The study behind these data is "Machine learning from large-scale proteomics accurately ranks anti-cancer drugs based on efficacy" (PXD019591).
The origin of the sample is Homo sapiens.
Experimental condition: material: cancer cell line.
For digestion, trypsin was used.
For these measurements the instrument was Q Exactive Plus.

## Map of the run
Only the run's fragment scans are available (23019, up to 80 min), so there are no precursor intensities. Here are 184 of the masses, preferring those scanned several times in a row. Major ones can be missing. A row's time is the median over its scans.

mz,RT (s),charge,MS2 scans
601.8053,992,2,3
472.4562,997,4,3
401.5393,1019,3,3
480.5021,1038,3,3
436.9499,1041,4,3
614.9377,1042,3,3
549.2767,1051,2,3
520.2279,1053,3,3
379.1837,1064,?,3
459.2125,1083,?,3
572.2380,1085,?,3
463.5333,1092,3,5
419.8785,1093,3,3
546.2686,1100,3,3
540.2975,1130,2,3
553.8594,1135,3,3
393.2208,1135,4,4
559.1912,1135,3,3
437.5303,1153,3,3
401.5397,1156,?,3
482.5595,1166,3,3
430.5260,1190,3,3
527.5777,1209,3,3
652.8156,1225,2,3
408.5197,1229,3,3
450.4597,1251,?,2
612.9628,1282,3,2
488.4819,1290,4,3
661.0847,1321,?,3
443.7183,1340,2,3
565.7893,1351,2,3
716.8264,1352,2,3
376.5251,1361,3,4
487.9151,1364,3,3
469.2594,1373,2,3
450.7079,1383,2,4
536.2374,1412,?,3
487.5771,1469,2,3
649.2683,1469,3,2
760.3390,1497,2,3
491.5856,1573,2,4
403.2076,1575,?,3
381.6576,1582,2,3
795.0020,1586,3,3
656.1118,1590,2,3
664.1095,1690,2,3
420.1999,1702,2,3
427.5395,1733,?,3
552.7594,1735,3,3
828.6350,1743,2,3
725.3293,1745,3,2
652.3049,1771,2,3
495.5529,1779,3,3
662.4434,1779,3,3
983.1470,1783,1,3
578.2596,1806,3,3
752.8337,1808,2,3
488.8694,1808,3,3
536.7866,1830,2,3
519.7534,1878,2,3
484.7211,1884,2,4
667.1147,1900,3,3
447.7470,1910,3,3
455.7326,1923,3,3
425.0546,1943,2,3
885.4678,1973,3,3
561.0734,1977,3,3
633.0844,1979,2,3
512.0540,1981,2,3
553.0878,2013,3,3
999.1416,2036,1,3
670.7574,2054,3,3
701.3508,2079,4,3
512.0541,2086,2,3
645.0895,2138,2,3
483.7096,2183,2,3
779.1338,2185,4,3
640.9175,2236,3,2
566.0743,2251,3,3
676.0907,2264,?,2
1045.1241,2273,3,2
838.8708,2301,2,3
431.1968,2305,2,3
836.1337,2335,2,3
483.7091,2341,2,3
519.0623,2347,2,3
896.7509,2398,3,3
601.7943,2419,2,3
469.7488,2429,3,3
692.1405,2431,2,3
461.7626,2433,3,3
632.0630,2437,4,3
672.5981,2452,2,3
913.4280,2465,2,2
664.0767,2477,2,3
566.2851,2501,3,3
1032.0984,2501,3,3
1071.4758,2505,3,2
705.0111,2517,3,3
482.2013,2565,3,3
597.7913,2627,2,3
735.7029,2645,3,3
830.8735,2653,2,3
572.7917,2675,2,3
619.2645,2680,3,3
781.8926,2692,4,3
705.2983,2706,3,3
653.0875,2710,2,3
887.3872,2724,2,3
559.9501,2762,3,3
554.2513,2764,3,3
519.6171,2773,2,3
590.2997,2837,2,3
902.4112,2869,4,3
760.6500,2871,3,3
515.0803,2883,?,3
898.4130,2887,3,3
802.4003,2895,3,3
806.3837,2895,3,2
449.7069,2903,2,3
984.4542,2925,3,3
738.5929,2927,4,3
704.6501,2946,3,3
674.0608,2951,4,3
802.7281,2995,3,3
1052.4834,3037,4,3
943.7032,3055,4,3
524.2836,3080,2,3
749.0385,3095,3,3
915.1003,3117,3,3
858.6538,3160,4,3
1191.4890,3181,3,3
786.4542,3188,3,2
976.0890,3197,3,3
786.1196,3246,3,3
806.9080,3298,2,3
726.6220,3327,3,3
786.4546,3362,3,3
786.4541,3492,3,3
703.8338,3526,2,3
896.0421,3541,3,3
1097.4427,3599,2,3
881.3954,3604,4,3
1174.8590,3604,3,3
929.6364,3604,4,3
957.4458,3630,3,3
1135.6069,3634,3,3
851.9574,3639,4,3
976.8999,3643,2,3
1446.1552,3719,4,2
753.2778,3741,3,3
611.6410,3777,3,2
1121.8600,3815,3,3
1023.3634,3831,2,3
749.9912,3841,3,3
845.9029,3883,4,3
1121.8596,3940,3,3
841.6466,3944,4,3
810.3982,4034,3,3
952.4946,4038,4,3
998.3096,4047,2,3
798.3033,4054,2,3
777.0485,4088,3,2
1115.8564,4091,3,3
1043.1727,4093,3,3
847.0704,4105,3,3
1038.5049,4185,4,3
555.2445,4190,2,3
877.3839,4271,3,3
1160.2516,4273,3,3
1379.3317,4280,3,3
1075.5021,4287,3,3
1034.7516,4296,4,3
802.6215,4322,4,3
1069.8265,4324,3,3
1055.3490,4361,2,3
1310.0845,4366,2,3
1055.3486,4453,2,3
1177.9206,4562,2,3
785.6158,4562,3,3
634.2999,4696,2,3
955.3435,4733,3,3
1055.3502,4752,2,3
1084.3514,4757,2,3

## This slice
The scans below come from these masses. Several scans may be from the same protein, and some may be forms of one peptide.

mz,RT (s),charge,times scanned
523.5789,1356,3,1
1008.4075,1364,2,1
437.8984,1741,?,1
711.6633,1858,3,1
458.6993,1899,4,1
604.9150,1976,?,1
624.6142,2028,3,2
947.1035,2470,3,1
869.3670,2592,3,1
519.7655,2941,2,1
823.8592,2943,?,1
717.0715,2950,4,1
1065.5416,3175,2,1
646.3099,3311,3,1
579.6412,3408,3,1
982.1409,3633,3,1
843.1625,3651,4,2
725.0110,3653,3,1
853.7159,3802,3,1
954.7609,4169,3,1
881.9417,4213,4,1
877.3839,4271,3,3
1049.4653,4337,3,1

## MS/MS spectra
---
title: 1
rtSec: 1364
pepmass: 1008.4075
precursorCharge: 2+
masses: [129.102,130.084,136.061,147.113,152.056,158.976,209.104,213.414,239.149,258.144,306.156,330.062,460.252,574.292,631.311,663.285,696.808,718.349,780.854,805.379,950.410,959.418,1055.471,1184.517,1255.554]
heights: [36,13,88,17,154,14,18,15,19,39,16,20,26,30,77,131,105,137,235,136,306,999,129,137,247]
Assigned peaks: y_1 (147.113); y_4 (460.252); y_6 (574.292); y_7 (631.311); y_8 (718.349); y_9 (805.379); y_11 (1055.471); y_12 (1184.517); y_13 (1255.554); y_14++ (696.808); y_16++ (780.854); y_1-H2O (129.102); y_1-NH3 (130.084); y_2-NH3 (258.144); b_8-H3PO4 (663.285); p-H3PO4++ (959.418); int. AH (209.104); int. PAH (306.156)
Proposed sequence: GSSGS[Phospho]PAHAESYSSGGGGQQK (0.75) or GSS[Phospho]GSPAHAESYSSGGGGQQK (0.15) or GS[Phospho]SGSPAHAESYSSGGGGQQK (0.10)
The site of the modification is ambiguous.

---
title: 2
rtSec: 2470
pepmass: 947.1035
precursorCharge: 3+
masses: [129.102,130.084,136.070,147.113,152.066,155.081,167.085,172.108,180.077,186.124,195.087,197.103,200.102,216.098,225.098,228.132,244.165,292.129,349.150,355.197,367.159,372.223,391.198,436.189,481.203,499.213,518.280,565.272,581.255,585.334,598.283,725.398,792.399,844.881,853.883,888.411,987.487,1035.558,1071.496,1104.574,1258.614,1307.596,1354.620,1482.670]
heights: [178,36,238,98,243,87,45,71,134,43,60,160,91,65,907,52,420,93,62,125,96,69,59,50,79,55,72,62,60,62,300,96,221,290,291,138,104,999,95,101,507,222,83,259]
Assigned peaks: y_1 (147.113); y_2 (244.165); y_3 (372.223); y_5 (585.334); y_9 (1035.558); y_9++ (518.280); b_2 (225.098); b_5 (581.255); y_1-H2O (129.102); y_1-NH3 (130.084); y_3-NH3 (355.197); y_10-H3PO4 (1104.574); b_12-H2O (1354.620); b_15-H3PO4++ (853.883); a_2 (197.103); int. SQ (216.098); int. VQ (228.132); int. PPQQN (565.272)
Proposed sequence: HSPQMSQFQSLTHQS[Phospho]PPQQNVQPK (0.75) or HSPQMS[Phospho]QFQSLTHQSPPQQNVQPK (0.05)
The site of the modification is ambiguous.

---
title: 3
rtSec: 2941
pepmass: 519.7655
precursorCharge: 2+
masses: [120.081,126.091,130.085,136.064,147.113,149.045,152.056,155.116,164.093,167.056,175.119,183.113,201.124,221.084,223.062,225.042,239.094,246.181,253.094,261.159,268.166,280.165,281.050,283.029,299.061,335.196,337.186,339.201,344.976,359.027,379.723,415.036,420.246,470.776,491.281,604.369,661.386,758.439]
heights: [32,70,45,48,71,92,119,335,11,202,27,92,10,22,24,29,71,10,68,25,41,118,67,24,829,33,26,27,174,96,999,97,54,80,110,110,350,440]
Assigned peaks: y_1 (147.113); y_2 (246.181); y_4 (420.246); y_5 (491.281); y_6 (604.369); y_7 (661.386); y_8 (758.439); y_8++ (379.723); y_1-NH3 (130.085); b_2-H3PO4 (183.113); b_3-H3PO4 (280.165); b_4-H3PO4 (337.186); a_2 (253.094); p-H3PO4++ (470.776); int. LPG (268.166); int. PGLA (339.201)
Proposed sequence: S[Phospho]LPGLASSVK (0.99)

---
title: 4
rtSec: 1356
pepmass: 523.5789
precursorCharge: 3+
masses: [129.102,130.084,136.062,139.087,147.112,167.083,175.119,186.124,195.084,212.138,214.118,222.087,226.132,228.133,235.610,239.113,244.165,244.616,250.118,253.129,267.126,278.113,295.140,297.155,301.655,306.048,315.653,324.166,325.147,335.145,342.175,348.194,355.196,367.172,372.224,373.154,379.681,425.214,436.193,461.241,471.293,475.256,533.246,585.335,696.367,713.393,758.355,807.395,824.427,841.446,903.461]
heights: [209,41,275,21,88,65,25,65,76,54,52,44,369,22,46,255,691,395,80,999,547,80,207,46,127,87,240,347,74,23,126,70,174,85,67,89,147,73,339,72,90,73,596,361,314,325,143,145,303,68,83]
Assigned peaks: y_1 (147.112); y_2 (244.165); y_3 (372.224); y_4 (471.293); y_5 (585.335); y_6 (713.393); y_7 (841.446); b_2 (239.113); b_3 (367.172); y_1-H2O (129.102); y_1-NH3 (130.084); y_3-NH3 (355.196); y_6-NH3 (696.367); y_7-NH3 (824.427); y_8-NH3++ (461.241); b_4-H3PO4 (436.193); b_5-H3PO4 (533.246); b_5-H3PO4++ (267.126); b_6-H3PO4++ (315.653); b_7-H3PO4 (758.355); b_7-H3PO4++ (379.681); int. NV-CO (186.124); int. NV (214.118); int. VQ (228.133); int. QNV (342.175)
Proposed sequence: THQS[Phospho]PPQQNVQPK (0.99)

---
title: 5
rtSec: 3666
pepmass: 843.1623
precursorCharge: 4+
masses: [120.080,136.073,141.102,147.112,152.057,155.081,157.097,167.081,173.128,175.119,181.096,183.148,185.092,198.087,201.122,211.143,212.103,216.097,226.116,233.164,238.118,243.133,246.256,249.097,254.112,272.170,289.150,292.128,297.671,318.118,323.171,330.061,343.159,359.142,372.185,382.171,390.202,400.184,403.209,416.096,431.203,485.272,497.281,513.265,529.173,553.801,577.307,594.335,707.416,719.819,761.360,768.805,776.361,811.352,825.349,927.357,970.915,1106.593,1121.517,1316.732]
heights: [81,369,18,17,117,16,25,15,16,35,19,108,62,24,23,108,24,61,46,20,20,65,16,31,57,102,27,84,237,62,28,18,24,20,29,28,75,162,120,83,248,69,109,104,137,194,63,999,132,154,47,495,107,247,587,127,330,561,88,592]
Assigned peaks: y_1 (175.119); y_2 (272.170); y_4 (497.281); y_5 (594.335); y_5++ (297.671); y_6 (707.416); y_10 (1106.593); y_10++ (553.801); y_12 (1316.732); b_2 (249.097); b_3 (416.096); b_4 (529.173); b_15++ (768.805); b_16++ (825.349); b_18++ (970.915); y_5-NH3 (577.307); b_3-H3PO4 (318.118); b_4-H3PO4 (431.203); b_15-H3PO4++ (719.819); b_16-H3PO4++ (776.361); int. PS-CO (157.097); int. PS-H2O (167.081); int. LP-CO (183.148); int. PS (185.092); int. SQ-H2O (198.087); int. LP (211.143); int. SQ (216.097); int. PQ (226.116); int. YQ (292.128); int. PPQ (323.171); int. DGGL (343.159); int. PSSQ (400.184); int. PSSQI (513.265); imm. Y (136.073)
Proposed sequence: [Gln->pyro-Glu]-QHS[Phospho]LPSSEHLGADGGLYQIPLPSSQIPPQPR (0.90)

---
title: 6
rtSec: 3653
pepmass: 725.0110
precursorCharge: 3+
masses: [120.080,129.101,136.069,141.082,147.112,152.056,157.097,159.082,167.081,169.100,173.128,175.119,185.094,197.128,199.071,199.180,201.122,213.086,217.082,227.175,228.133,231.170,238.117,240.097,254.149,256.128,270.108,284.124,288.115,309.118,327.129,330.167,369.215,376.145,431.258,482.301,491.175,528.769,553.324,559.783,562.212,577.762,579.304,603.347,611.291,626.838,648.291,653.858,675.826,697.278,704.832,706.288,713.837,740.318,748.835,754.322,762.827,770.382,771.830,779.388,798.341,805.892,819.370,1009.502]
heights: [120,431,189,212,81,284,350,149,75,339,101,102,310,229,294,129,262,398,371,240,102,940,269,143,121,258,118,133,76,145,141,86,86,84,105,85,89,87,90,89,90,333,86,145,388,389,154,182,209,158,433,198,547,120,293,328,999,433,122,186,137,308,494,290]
Assigned peaks: nothing assigned
Proposed sequence: none found

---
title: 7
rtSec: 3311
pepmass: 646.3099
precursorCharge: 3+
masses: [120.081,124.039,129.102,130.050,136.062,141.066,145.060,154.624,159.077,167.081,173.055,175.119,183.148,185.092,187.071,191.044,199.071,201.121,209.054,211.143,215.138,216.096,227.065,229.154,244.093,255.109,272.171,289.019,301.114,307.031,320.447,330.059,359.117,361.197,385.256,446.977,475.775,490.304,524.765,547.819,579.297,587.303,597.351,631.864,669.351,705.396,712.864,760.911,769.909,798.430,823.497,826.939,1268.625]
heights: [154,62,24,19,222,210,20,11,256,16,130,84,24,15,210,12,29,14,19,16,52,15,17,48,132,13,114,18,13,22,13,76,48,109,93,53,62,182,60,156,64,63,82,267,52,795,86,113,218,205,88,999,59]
Assigned peaks: y_2 (229.154); y_3 (385.256); y_7 (823.497); y_8++ (490.304); y_9++ (547.819); y_10++ (597.351); b_2 (187.071); b_3 (244.093); b_4 (301.114); y_2-H2O (211.143); y_11-H3PO4++ (631.864); y_12-H3PO4++ (705.396); y_14-H3PO4++ (798.430); y_15-H3PO4++ (826.939); a_2 (159.077); a_3 (216.096); imm. F (120.081)
Proposed sequence: GEGGEFS[Phospho]VDRPIIDRPI (0.99)

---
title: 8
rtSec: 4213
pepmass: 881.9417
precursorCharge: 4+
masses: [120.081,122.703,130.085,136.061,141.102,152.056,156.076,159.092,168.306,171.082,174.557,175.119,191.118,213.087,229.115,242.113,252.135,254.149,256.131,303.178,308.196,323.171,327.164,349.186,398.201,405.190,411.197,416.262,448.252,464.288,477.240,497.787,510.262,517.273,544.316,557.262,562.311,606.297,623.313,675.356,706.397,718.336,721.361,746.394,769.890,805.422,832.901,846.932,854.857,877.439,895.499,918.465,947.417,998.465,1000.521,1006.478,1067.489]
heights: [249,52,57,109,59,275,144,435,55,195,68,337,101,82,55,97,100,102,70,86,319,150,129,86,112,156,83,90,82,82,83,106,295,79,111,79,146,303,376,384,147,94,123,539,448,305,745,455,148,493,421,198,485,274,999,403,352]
Assigned peaks: y_1 (175.119); y_2 (303.178); y_3 (416.262); y_4 (544.316); y_5 (675.356); y_6 (746.394); y_7 (877.439); y_8 (1006.478); y_13++ (721.361); y_14++ (769.890); y_16++ (846.932); y_19++ (1000.521); b_6-H3PO4 (510.262); b_9-H3PO4 (805.422); int. VE (229.115); int. PGP (252.135); int. PPL (308.196); int. PPQ (323.171); int. PQT (327.164); int. PGPP (349.186); int. PQTA (398.201); int. PGPPPA (517.273); int. PPQTAQ (623.313)
Proposed sequence: AAGQVT[Phospho]PPTPPQTAQPPLPGPPPAAVEMAMQIQR (0.75) or AAGQVTPPT[Phospho]PPQTAQPPLPGPPPAAVEMAMQIQR (0.10)
The site of the modification is ambiguous.

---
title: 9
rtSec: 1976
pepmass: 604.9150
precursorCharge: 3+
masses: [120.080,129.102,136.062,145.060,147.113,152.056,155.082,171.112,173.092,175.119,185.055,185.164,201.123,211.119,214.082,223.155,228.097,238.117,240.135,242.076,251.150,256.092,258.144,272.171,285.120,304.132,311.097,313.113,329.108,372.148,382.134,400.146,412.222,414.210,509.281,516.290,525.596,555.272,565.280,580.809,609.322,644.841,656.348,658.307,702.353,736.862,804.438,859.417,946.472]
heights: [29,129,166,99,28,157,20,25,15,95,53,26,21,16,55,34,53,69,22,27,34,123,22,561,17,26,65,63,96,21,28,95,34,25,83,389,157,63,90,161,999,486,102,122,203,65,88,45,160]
Assigned peaks: y_1 (175.119); y_2 (272.171); y_5++ (304.132); y_10++ (565.280); y_12++ (658.307); b_2 (145.060); y_5-H3PO4 (509.281); y_8-H3PO4 (804.438); y_10-H3PO4++ (516.290); y_11-H3PO4++ (580.809); y_12-H3PO4++ (609.322); y_13-H3PO4++ (644.841); y_14-H3PO4++ (702.353); b_3-H3PO4 (214.082); b_4-H3PO4 (329.108); b_5-H3PO4 (400.146); int. GEAR (414.210)
Proposed sequence: SGS[Phospho]DAGEARPPTPAS[Phospho]PR (0.85) or S[Phospho]GSDAGEARPPTPAS[Phospho]PR (0.10)
The site of the modification is ambiguous.

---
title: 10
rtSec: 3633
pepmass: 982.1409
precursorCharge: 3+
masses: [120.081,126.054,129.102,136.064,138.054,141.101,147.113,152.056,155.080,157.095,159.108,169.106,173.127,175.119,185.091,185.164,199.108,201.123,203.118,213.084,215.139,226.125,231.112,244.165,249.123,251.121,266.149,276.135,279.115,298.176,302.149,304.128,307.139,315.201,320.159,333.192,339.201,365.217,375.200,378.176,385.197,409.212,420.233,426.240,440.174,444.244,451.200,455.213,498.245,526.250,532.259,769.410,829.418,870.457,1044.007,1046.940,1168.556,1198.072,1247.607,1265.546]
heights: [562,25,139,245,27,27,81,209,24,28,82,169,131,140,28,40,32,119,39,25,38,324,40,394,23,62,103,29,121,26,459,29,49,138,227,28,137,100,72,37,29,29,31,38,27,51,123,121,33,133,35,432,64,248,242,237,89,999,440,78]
Assigned peaks: y_1 (147.113); y_2 (244.165); y_3 (315.201); y_4 (444.244); y_7 (769.410); y_8 (870.457); y_21++ (1198.072); y_22++ (1247.607); b_3 (320.159); b_4 (451.200); y_1-H2O (129.102); y_3-NH3 (298.176); b_2-H2O (155.080); b_3-H2O (302.149); b_5-H2O (532.259); int. VG (157.095); int. TP (199.108); int. LT (215.139); int. TF-H2O (231.112); int. TF (249.123); int. FM-CO (251.121); int. FM (279.115); int. PVEE (455.213); int. PVEEA (526.250); imm. F (120.081)
Proposed sequence: ATFMVGSYGPRPEEYEFLTPVEEAPK (0.90)

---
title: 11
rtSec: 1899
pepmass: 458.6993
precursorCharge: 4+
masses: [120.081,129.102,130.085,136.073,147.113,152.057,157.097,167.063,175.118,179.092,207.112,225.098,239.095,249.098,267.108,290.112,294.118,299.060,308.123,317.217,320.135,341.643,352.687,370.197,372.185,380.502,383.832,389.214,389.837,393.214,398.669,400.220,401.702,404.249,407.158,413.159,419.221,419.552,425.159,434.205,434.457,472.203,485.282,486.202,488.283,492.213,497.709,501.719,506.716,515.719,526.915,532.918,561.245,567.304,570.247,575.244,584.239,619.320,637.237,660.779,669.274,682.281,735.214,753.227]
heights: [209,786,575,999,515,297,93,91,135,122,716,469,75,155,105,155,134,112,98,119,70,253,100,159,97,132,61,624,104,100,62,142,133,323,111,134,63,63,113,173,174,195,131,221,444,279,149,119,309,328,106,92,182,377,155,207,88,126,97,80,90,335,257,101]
Assigned peaks: y_1 (147.113); y_3 (317.217); y_4 (404.249); y_5 (567.304); y_6++ (352.687); b_2 (225.098); y_1-H2O (129.102); y_1-NH3 (130.085); b_8-H3PO4++ (398.669); b_9-H3PO4++ (472.203); b_10-H3PO4++ (515.719); b_11-H3PO4++ (584.239); p-H3PO4++++ (434.205); int. YSG-H2O (290.112); int. YSG (308.123); imm. F (120.081); imm. Y (136.073); p-H3PO4++++ 13C (434.457)
Proposed sequence: HSGSDRSS[Phospho]FSHYSGLK (0.35) or HSGS[Phospho]DRSSFSHYSGLK (0.30) or HSGSDRS[Phospho]SFSHYSGLK (0.30)
The site of the modification is ambiguous.

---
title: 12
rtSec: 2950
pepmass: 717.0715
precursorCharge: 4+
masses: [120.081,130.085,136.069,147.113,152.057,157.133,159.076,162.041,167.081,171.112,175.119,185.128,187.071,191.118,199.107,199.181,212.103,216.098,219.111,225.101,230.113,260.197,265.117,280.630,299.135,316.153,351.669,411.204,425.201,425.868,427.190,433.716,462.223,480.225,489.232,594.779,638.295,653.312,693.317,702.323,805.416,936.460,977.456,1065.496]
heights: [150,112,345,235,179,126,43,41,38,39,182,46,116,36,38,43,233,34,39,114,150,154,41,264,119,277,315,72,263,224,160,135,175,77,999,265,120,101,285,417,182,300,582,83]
Assigned peaks: y_1 (147.113); y_2 (260.197); b_2 (225.101); b_4++ (212.103); b_5++ (280.630); b_6++ (316.153); b_7 (702.323); b_7++ (351.669); b_8++ (425.201); b_9 (977.456); b_9++ (489.232); b_11++ (594.779); b_12++ (638.295); b_12+++ (425.868); y_1-NH3 (130.085); y_7-H3PO4 (805.416); y_8-H3PO4 (936.460); y_9-H3PO4 (1065.496); b_9-H2O++ (480.225); b_13-H2O++ (693.317); int. GE-CO (159.076); int. IG (171.112); int. GE (187.071); int. AF-CO (191.118); int. TP (199.107); int. SQ (216.098); int. AF (219.111); int. PNS (299.135); int. QPNS (427.190); imm. F (120.081)
Proposed sequence: HSTPHAAFQPNSQIGEEMS[Phospho]QNSFIK (0.50) or HSTPHAAFQPNSQIGEEMSQNS[Phospho]FIK (0.50)
The site of the modification is ambiguous.

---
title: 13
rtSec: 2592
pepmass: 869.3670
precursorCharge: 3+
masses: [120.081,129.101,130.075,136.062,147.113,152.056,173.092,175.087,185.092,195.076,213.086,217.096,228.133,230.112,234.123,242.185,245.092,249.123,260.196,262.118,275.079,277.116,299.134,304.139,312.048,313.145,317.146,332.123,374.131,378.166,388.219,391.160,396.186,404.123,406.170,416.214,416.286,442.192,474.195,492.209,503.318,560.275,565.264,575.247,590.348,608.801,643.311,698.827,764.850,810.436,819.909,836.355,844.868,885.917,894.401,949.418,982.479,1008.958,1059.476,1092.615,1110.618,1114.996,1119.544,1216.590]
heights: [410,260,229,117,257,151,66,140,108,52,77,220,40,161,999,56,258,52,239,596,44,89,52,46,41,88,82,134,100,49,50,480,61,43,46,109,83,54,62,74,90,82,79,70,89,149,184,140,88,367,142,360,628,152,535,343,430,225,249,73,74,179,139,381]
Assigned peaks: y_1 (147.113); y_2 (260.196); y_4 (416.286); y_5 (503.318); y_6 (590.348); y_8 (810.436); y_10 (982.479); y_11 (1119.544); y_11++ (560.275); y_12 (1216.590); y_12++ (608.801); b_2 (262.118); b_3 (391.160); b_4 (492.209); y_1-H2O (129.101); y_2-H2O (242.185); y_13-H3PO4++ (643.311); y_15-H3PO4++ (764.850); y_16-H3PO4++ (844.868); y_17-H3PO4++ (894.401); y_19-H3PO4++ (1008.958); y_20-H3PO4++ (1059.476); b_2-NH3 (245.092); b_3-NH3 (374.131); b_4-H2O (474.195); b_5-H2O (575.247); a_2 (234.123); int. QV (228.133); int. TQ (230.112); int. FE-CO (249.123); int. C[Carbamidomethyl]N (275.079); int. FE (277.116); int. FET (378.166); int. C[Carbamidomethyl]NE (404.123); imm. F (120.081)
Proposed sequence: NFETTQVC[Carbamidomethyl]NES[Phospho]PHGDGYSSGVIK (0.99)

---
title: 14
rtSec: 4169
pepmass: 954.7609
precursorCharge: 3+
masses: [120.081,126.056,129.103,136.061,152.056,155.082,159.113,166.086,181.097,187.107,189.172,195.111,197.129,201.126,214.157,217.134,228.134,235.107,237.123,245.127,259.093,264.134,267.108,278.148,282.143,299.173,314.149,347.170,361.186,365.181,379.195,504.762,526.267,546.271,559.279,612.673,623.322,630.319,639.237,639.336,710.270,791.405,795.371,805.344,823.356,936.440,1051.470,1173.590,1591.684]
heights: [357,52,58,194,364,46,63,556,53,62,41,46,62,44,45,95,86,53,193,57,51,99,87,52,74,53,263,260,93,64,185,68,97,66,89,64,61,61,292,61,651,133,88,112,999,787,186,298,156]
Assigned peaks: y_1 (166.086); y_2 (237.123); y_3 (365.181); y_11 (1173.590); b_2 (267.108); b_5 (639.237); b_6 (710.270); b_7 (823.356); b_8 (936.440); b_9 (1051.470); y_3-H2O (347.170); b_7-H2O (805.344); b_14-H3PO4 (1591.684); int. SV-CO (159.113); int. SV (187.107); int. PP (195.111); int. PF-CO (217.134); int. VQ (228.134); int. FS (235.107); int. PF (245.127); int. PPS-H2O (264.134); int. PPS (282.143); int. VQA (299.173); int. PPPS (379.195); int. PPSPF (526.267); int. PPPSPF (623.322); int. PFSVQA (630.319); imm. F (120.081)
Proposed sequence: HEDEQALLDQNS[Phospho]QTPPPSPFSVQAF (0.50) or HEDEQALLDQNSQT[Phospho]PPPSPFSVQAF (0.40)
The site of the modification is ambiguous.

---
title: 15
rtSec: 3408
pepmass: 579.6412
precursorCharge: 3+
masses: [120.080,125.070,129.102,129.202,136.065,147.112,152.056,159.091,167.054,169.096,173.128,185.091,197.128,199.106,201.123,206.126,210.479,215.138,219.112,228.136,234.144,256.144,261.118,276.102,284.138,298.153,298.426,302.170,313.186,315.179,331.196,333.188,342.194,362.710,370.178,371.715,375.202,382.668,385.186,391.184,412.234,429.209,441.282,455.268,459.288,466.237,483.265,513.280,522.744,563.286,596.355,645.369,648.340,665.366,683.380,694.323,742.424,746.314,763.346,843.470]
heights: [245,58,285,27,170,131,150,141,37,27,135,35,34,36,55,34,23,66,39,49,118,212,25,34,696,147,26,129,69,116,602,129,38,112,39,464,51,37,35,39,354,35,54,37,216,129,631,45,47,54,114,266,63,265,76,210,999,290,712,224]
Assigned peaks: y_1 (147.112); b_3 (315.179); b_4 (412.234); b_5 (483.265); b_6 (596.355); b_7 (683.380); b_7++ (342.194); y_1-H2O (129.102); y_2-NH3 (201.123); y_7-H3PO4 (843.470); b_3-NH3 (298.153); b_5-NH3 (466.237); b_7-H2O (665.366); b_7-H2O++ (333.188); a_5 (455.268)
Proposed sequence: ASRPALSLQ[Deamidated]ET[Phospho]RKAK (0.35) or ASRPALS[Phospho]LQETRKAK via the M+1 peak (0.05)

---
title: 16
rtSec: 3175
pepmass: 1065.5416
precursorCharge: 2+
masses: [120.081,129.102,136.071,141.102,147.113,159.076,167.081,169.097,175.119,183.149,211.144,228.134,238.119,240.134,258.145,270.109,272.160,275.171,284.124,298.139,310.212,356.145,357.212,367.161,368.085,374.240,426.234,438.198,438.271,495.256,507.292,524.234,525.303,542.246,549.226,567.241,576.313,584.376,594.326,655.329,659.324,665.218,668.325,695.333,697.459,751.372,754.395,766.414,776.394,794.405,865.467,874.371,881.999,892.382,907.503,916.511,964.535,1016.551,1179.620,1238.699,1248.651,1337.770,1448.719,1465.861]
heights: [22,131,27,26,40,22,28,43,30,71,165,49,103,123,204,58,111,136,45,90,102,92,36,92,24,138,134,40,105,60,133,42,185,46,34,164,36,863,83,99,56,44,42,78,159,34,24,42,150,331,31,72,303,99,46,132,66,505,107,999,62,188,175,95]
Assigned peaks: y_1 (147.113); y_2 (275.171); y_3 (374.240); y_5 (584.376); y_6 (697.459); y_11 (1238.699); y_12 (1337.770); y_13 (1465.861); y_16++ (881.999); b_3 (368.085); b_6 (665.218); b_8 (892.382); y_1-H2O (129.102); y_2-NH3 (258.145); y_3-NH3 (357.212); y_17-H3PO4++ (916.511); b_3-H3PO4 (270.109); b_4-H3PO4 (367.161); b_5-H3PO4 (438.198); b_6-H3PO4 (567.241); b_7-H3PO4 (695.333); b_8-H3PO4 (794.405); b_8-H2O (874.371); b_13-H3PO4++ (668.325); b_14-H3PO4 (1448.719); p-H3PO4++ (1016.551); int. PA-CO (141.102); int. PA (169.097); int. LP-CO (183.149); int. LP (211.144); int. VQ (228.134); int. PAE (298.139); int. VLP (310.212); int. PEE (356.145); int. PAEK (426.234); int. PLVQ (438.271); int. PAEKV (525.303); int. PEESV (542.246); int. PEESVL (655.329)
Proposed sequence: AES[Phospho]PAEKVPEESVLPLVQK (0.99)

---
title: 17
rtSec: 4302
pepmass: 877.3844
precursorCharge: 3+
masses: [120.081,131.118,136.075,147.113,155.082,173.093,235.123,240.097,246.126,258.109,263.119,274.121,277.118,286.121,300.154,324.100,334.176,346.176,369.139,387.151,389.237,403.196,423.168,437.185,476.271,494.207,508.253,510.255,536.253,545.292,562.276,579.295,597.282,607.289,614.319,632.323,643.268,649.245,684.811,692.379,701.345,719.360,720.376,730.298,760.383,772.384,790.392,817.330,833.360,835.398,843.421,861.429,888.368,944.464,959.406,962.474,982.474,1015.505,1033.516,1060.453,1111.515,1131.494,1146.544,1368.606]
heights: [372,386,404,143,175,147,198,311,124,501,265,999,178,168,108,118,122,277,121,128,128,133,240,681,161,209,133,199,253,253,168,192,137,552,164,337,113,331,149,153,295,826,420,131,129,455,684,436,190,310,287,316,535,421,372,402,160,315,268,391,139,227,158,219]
Assigned peaks: y_1 (147.113); y_3 (389.237); y_4 (476.271); y_5 (643.268); y_6 (730.298); y_7 (817.330); y_8 (888.368); y_9 (959.406); y_10 (1060.453); y_11 (1131.494); b_2 (274.121); b_3 (437.185); b_4 (536.253); b_5 (607.289); b_6 (720.376); b_7 (835.398); b_8 (982.474); b_9 (1111.515); b_11 (1368.606); y_5-H3PO4 (545.292); y_6-H3PO4 (632.323); y_7-H3PO4 (719.360); y_8-H3PO4 (790.392); y_9-H3PO4 (861.429); y_10-H3PO4 (962.474); y_11-H3PO4 (1033.516); a_2 (246.126); a_5 (579.295); a_6 (692.379); int. AT-H2O (155.082); int. AT (173.093); int. EQ-H2O (240.097); int. EQ (258.109); int. FE (277.118); int. ALD (300.154); int. C[Carbamidomethyl]Y (324.100); int. YVA (334.176); int. EQE-H2O (369.139); int. EQE (387.151); int. C[Carbamidomethyl]YV (423.168); int. C[Carbamidomethyl]YVA (494.207); imm. F (120.081); imm. Y (136.075)
Proposed sequence: LC[Carbamidomethyl]YVALDFEQEMATAASSS[Phospho]SLEK (0.85) or LC[Carbamidomethyl]YVALDFEQEMATAASSSS[Phospho]LEK (0.10)
The site of the modification is ambiguous.

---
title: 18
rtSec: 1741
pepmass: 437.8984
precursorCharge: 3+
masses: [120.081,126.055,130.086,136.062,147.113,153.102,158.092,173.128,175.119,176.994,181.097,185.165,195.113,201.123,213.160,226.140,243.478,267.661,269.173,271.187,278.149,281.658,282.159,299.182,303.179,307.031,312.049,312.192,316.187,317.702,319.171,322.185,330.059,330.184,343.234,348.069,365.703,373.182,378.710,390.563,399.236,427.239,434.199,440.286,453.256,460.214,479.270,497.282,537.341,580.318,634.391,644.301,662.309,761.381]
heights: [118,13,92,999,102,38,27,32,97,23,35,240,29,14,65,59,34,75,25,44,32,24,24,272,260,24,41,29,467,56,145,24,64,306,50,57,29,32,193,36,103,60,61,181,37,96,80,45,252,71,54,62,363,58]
Assigned peaks: y_1 (147.113); y_3 (343.234); y_4 (440.286); y_5 (537.341); y_5++ (269.173); y_6 (634.391); y_6++ (317.702); b_3 (299.182); b_5 (497.282); y_1-NH3 (130.086); b_3-NH3 (282.159); b_5-H2O (479.270); b_6-H3PO4 (580.318); a_3 (271.187)
Proposed sequence: RAAPTT[Phospho]PPPPVK (0.95)

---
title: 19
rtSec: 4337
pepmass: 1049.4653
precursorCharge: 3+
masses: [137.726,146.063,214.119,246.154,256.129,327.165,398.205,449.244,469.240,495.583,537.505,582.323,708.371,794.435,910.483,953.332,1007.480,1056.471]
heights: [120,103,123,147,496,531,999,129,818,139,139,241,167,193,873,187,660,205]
Assigned peaks: y_2 (246.154); y_9 (910.483); y_26++ (1056.471); b_3 (256.129); b_4 (327.165); b_5 (398.205); b_6 (469.240); b_7 (582.323); y_26-H3PO4++ (1007.480); b_9-H2O (708.371); int. AAA (214.119)
Proposed sequence: [Acetyl]-AAAAAALSGAGT[Phospho]PPAGGGAGGGGAGGGGS[Phospho]PPGGWAVAR (0.40) or [Acetyl]-AAAAAALS[Phospho]GAGTPPAGGGAGGGGAGGGGS[Phospho]PPGGWAVAR (0.20)
The site of the modification is ambiguous.

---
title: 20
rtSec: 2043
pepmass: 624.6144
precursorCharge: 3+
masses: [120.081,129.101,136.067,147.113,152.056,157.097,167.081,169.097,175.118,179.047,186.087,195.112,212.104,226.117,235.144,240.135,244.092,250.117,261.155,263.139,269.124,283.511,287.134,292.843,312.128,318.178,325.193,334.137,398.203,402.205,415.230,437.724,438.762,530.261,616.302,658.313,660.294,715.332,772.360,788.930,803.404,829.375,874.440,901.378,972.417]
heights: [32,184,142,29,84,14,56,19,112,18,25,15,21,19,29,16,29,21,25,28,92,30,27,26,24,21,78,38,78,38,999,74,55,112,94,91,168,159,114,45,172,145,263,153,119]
Assigned peaks: y_1 (147.113); y_2 (261.155); y_3 (318.178); y_4 (415.230); y_5 (530.261); y_7 (658.313); y_8 (715.332); y_9 (772.360); y_10 (829.375); b_9 (901.378); b_10 (972.417); y_1-H2O (129.101); y_4-NH3 (398.203); b_9-H3PO4 (803.404); b_9-H3PO4++ (402.205); b_10-H3PO4 (874.440); b_10-H3PO4++ (437.724); int. GGA (186.087); int. GAD (244.092); int. PGN (269.124)
Proposed sequence: KSYLS[Phospho]GGAGAAGGGGADPGNK (0.55) or KS[Phospho]YLSGGAGAAGGGGADPGNK (0.40)
The site of the modification is ambiguous.

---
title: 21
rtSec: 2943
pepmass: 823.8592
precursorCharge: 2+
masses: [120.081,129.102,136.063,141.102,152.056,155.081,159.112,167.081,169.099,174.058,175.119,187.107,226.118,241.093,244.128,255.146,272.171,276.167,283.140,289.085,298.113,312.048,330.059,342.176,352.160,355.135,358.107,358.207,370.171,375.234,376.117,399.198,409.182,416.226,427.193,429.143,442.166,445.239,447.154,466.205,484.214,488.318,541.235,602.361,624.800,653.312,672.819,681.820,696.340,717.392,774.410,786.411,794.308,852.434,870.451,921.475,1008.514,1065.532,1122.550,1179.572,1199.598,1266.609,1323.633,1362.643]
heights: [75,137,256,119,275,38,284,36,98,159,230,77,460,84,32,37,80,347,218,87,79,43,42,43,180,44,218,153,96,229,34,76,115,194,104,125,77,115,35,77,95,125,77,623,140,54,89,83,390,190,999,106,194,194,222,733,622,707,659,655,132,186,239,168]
Assigned peaks: y_1 (175.119); y_2 (276.167); y_3 (375.234); y_4 (488.318); y_5 (602.361); y_6 (717.392); y_7 (774.410); y_8 (921.475); y_9 (1008.514); y_10 (1065.532); y_11 (1122.550); y_12 (1179.572); b_2 (187.107); b_3 (244.128); y_3-NH3 (358.207); y_13-H3PO4++ (624.800); y_14-H3PO4++ (653.312); y_15-H3PO4 (1362.643); y_15-H3PO4++ (681.820); b_2-H2O (169.099); b_3-H2O (226.118); b_4-H2O (283.140); b_5-H3PO4 (370.171); b_6-H3PO4 (427.193); b_7-H3PO4 (484.214); b_8-H3PO4 (541.235); a_2 (159.112); imm. F (120.081)
Proposed sequence: SVGGS[Phospho]GGGSFGDNLVTR (0.85) or S[Phospho]VGGSGGGSFGDNLVTR (0.10)
The site of the modification is ambiguous.

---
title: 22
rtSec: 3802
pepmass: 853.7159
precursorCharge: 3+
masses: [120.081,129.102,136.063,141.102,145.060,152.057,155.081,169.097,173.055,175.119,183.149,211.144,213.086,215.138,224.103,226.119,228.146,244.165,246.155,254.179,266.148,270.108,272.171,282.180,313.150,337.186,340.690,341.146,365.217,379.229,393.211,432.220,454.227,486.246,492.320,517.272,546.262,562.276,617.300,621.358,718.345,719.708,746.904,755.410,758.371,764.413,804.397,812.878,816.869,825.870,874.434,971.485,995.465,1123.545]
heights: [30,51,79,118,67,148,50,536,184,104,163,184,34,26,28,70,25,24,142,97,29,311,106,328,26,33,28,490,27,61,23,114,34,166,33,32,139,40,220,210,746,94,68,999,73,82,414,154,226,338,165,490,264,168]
Assigned peaks: nothing assigned
Proposed sequence: no reliable match

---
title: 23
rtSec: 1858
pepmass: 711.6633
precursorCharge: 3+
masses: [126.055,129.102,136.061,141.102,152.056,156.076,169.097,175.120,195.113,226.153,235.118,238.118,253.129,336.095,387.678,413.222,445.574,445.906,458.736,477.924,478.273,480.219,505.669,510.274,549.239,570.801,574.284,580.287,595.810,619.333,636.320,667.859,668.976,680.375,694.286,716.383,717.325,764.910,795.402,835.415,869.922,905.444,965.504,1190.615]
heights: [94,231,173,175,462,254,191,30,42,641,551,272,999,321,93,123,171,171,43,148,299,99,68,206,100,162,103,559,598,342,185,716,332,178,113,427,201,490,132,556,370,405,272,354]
Assigned peaks: y_1 (156.076); y_2 (253.129); y_4 (478.273); y_6 (680.375); y_7 (795.402); y_9 (965.504); y_11 (1190.615); y_11++ (595.810); y_16++ (835.415); y_19+++ (668.976); y_2-H2O (235.118); y_17-H3PO4++ (869.922); y_18-H3PO4++ (905.444); int. PAS[Phospho] (336.095); int. PSASH (480.219)
Proposed sequence: GAPAS[Phospho]PSASHPQGLDTTPKPH (0.98)

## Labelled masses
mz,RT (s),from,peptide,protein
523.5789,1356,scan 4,THQS[Phospho]PPQQNVQPK,BRD4
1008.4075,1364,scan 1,GSSGS[Phospho]PAHAESYSSGGGGQQK (site uncertain),FOSL2
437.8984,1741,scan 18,RAAPTT[Phospho]PPPPVK,NCKIPSD
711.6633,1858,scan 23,GAPAS[Phospho]PSASHPQGLDTTPKPH,ARHGAP4
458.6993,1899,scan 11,HSGSDRSS[Phospho]FSHYSGLK (site uncertain),SERBP1
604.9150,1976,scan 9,SGS[Phospho]DAGEARPPTPAS[Phospho]PR (site uncertain),SIPA1
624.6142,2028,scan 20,KSYLS[Phospho]GGAGAAGGGGADPGNK (site uncertain),YY1
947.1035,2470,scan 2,HSPQMSQFQSLTHQS[Phospho]PPQQNVQPK (uncertain),"BRD4, if the peptide is right"
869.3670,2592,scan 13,NFETTQVC[Carbamidomethyl]NES[Phospho]PHGDGYSSGVIK,KIAA0232
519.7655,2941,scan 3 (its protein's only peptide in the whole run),S[Phospho]LPGLASSVK,DDX28 (rests on one peptide)
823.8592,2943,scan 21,SVGGS[Phospho]GGGSFGDNLVTR (site uncertain),LMNA
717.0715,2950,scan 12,HSTPHAAFQPNSQIGEEMS[Phospho]QNSFIK (site uncertain),ACIN1
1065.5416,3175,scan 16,AES[Phospho]PAEKVPEESVLPLVQK,ACIN1
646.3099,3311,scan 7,GEGGEFS[Phospho]VDRPIIDRPI,SERBP1
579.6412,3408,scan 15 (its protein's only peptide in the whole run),ASRPALSLQ[Deamidated]ET[Phospho]RKAK (only a guess),"MAP3K2, if the peptide is right (rests on one peptide)"
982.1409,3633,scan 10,ATFMVGSYGPRPEEYEFLTPVEEAPK,ARHGDIB
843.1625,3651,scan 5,[Gln->pyro-Glu]-QHS[Phospho]LPSSEHLGADGGLYQIPLPSSQIPPQPR,NCKIPSD
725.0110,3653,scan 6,unknown,-
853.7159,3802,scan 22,unknown,-
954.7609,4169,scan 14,HEDEQALLDQNS[Phospho]QTPPPSPFSVQAF (site uncertain),MYCBP2
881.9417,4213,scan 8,AAGQVT[Phospho]PPTPPQTAQPPLPGPPPAAVEMAMQIQR (site uncertain),EP300
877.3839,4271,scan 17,LC[Carbamidomethyl]YVALDFEQEMATAASSS[Phospho]SLEK (site uncertain),ACTG1 (or a close relative)
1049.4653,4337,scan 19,[Acetyl]-AAAAAALSGAGT[Phospho]PPAGGGAGGGGAGGGGS[Phospho]PPGGWAVAR (only a guess),"FOXK2, if the peptide is right"

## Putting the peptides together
- Scans 5 and 18: 2 peptides of NCK-interacting protein with SH3 domain (NCKIPSD, Q9NZQ3). These scans cover residues 145-187 of its 722 residues.
- Scans 7 and 11: 2 peptides of SERPINE1 mRNA-binding protein 1 (SERBP1, Q8NC51). These scans cover residues 146-162 and 196-211 of its 408 residues.
- Scans 12 and 16: 2 peptides of Apoptotic chromatin condensation inducer in the nucleus (ACIN1, Q9UKV3). These scans cover residues 114-138 and 488-506 of its 1341 residues.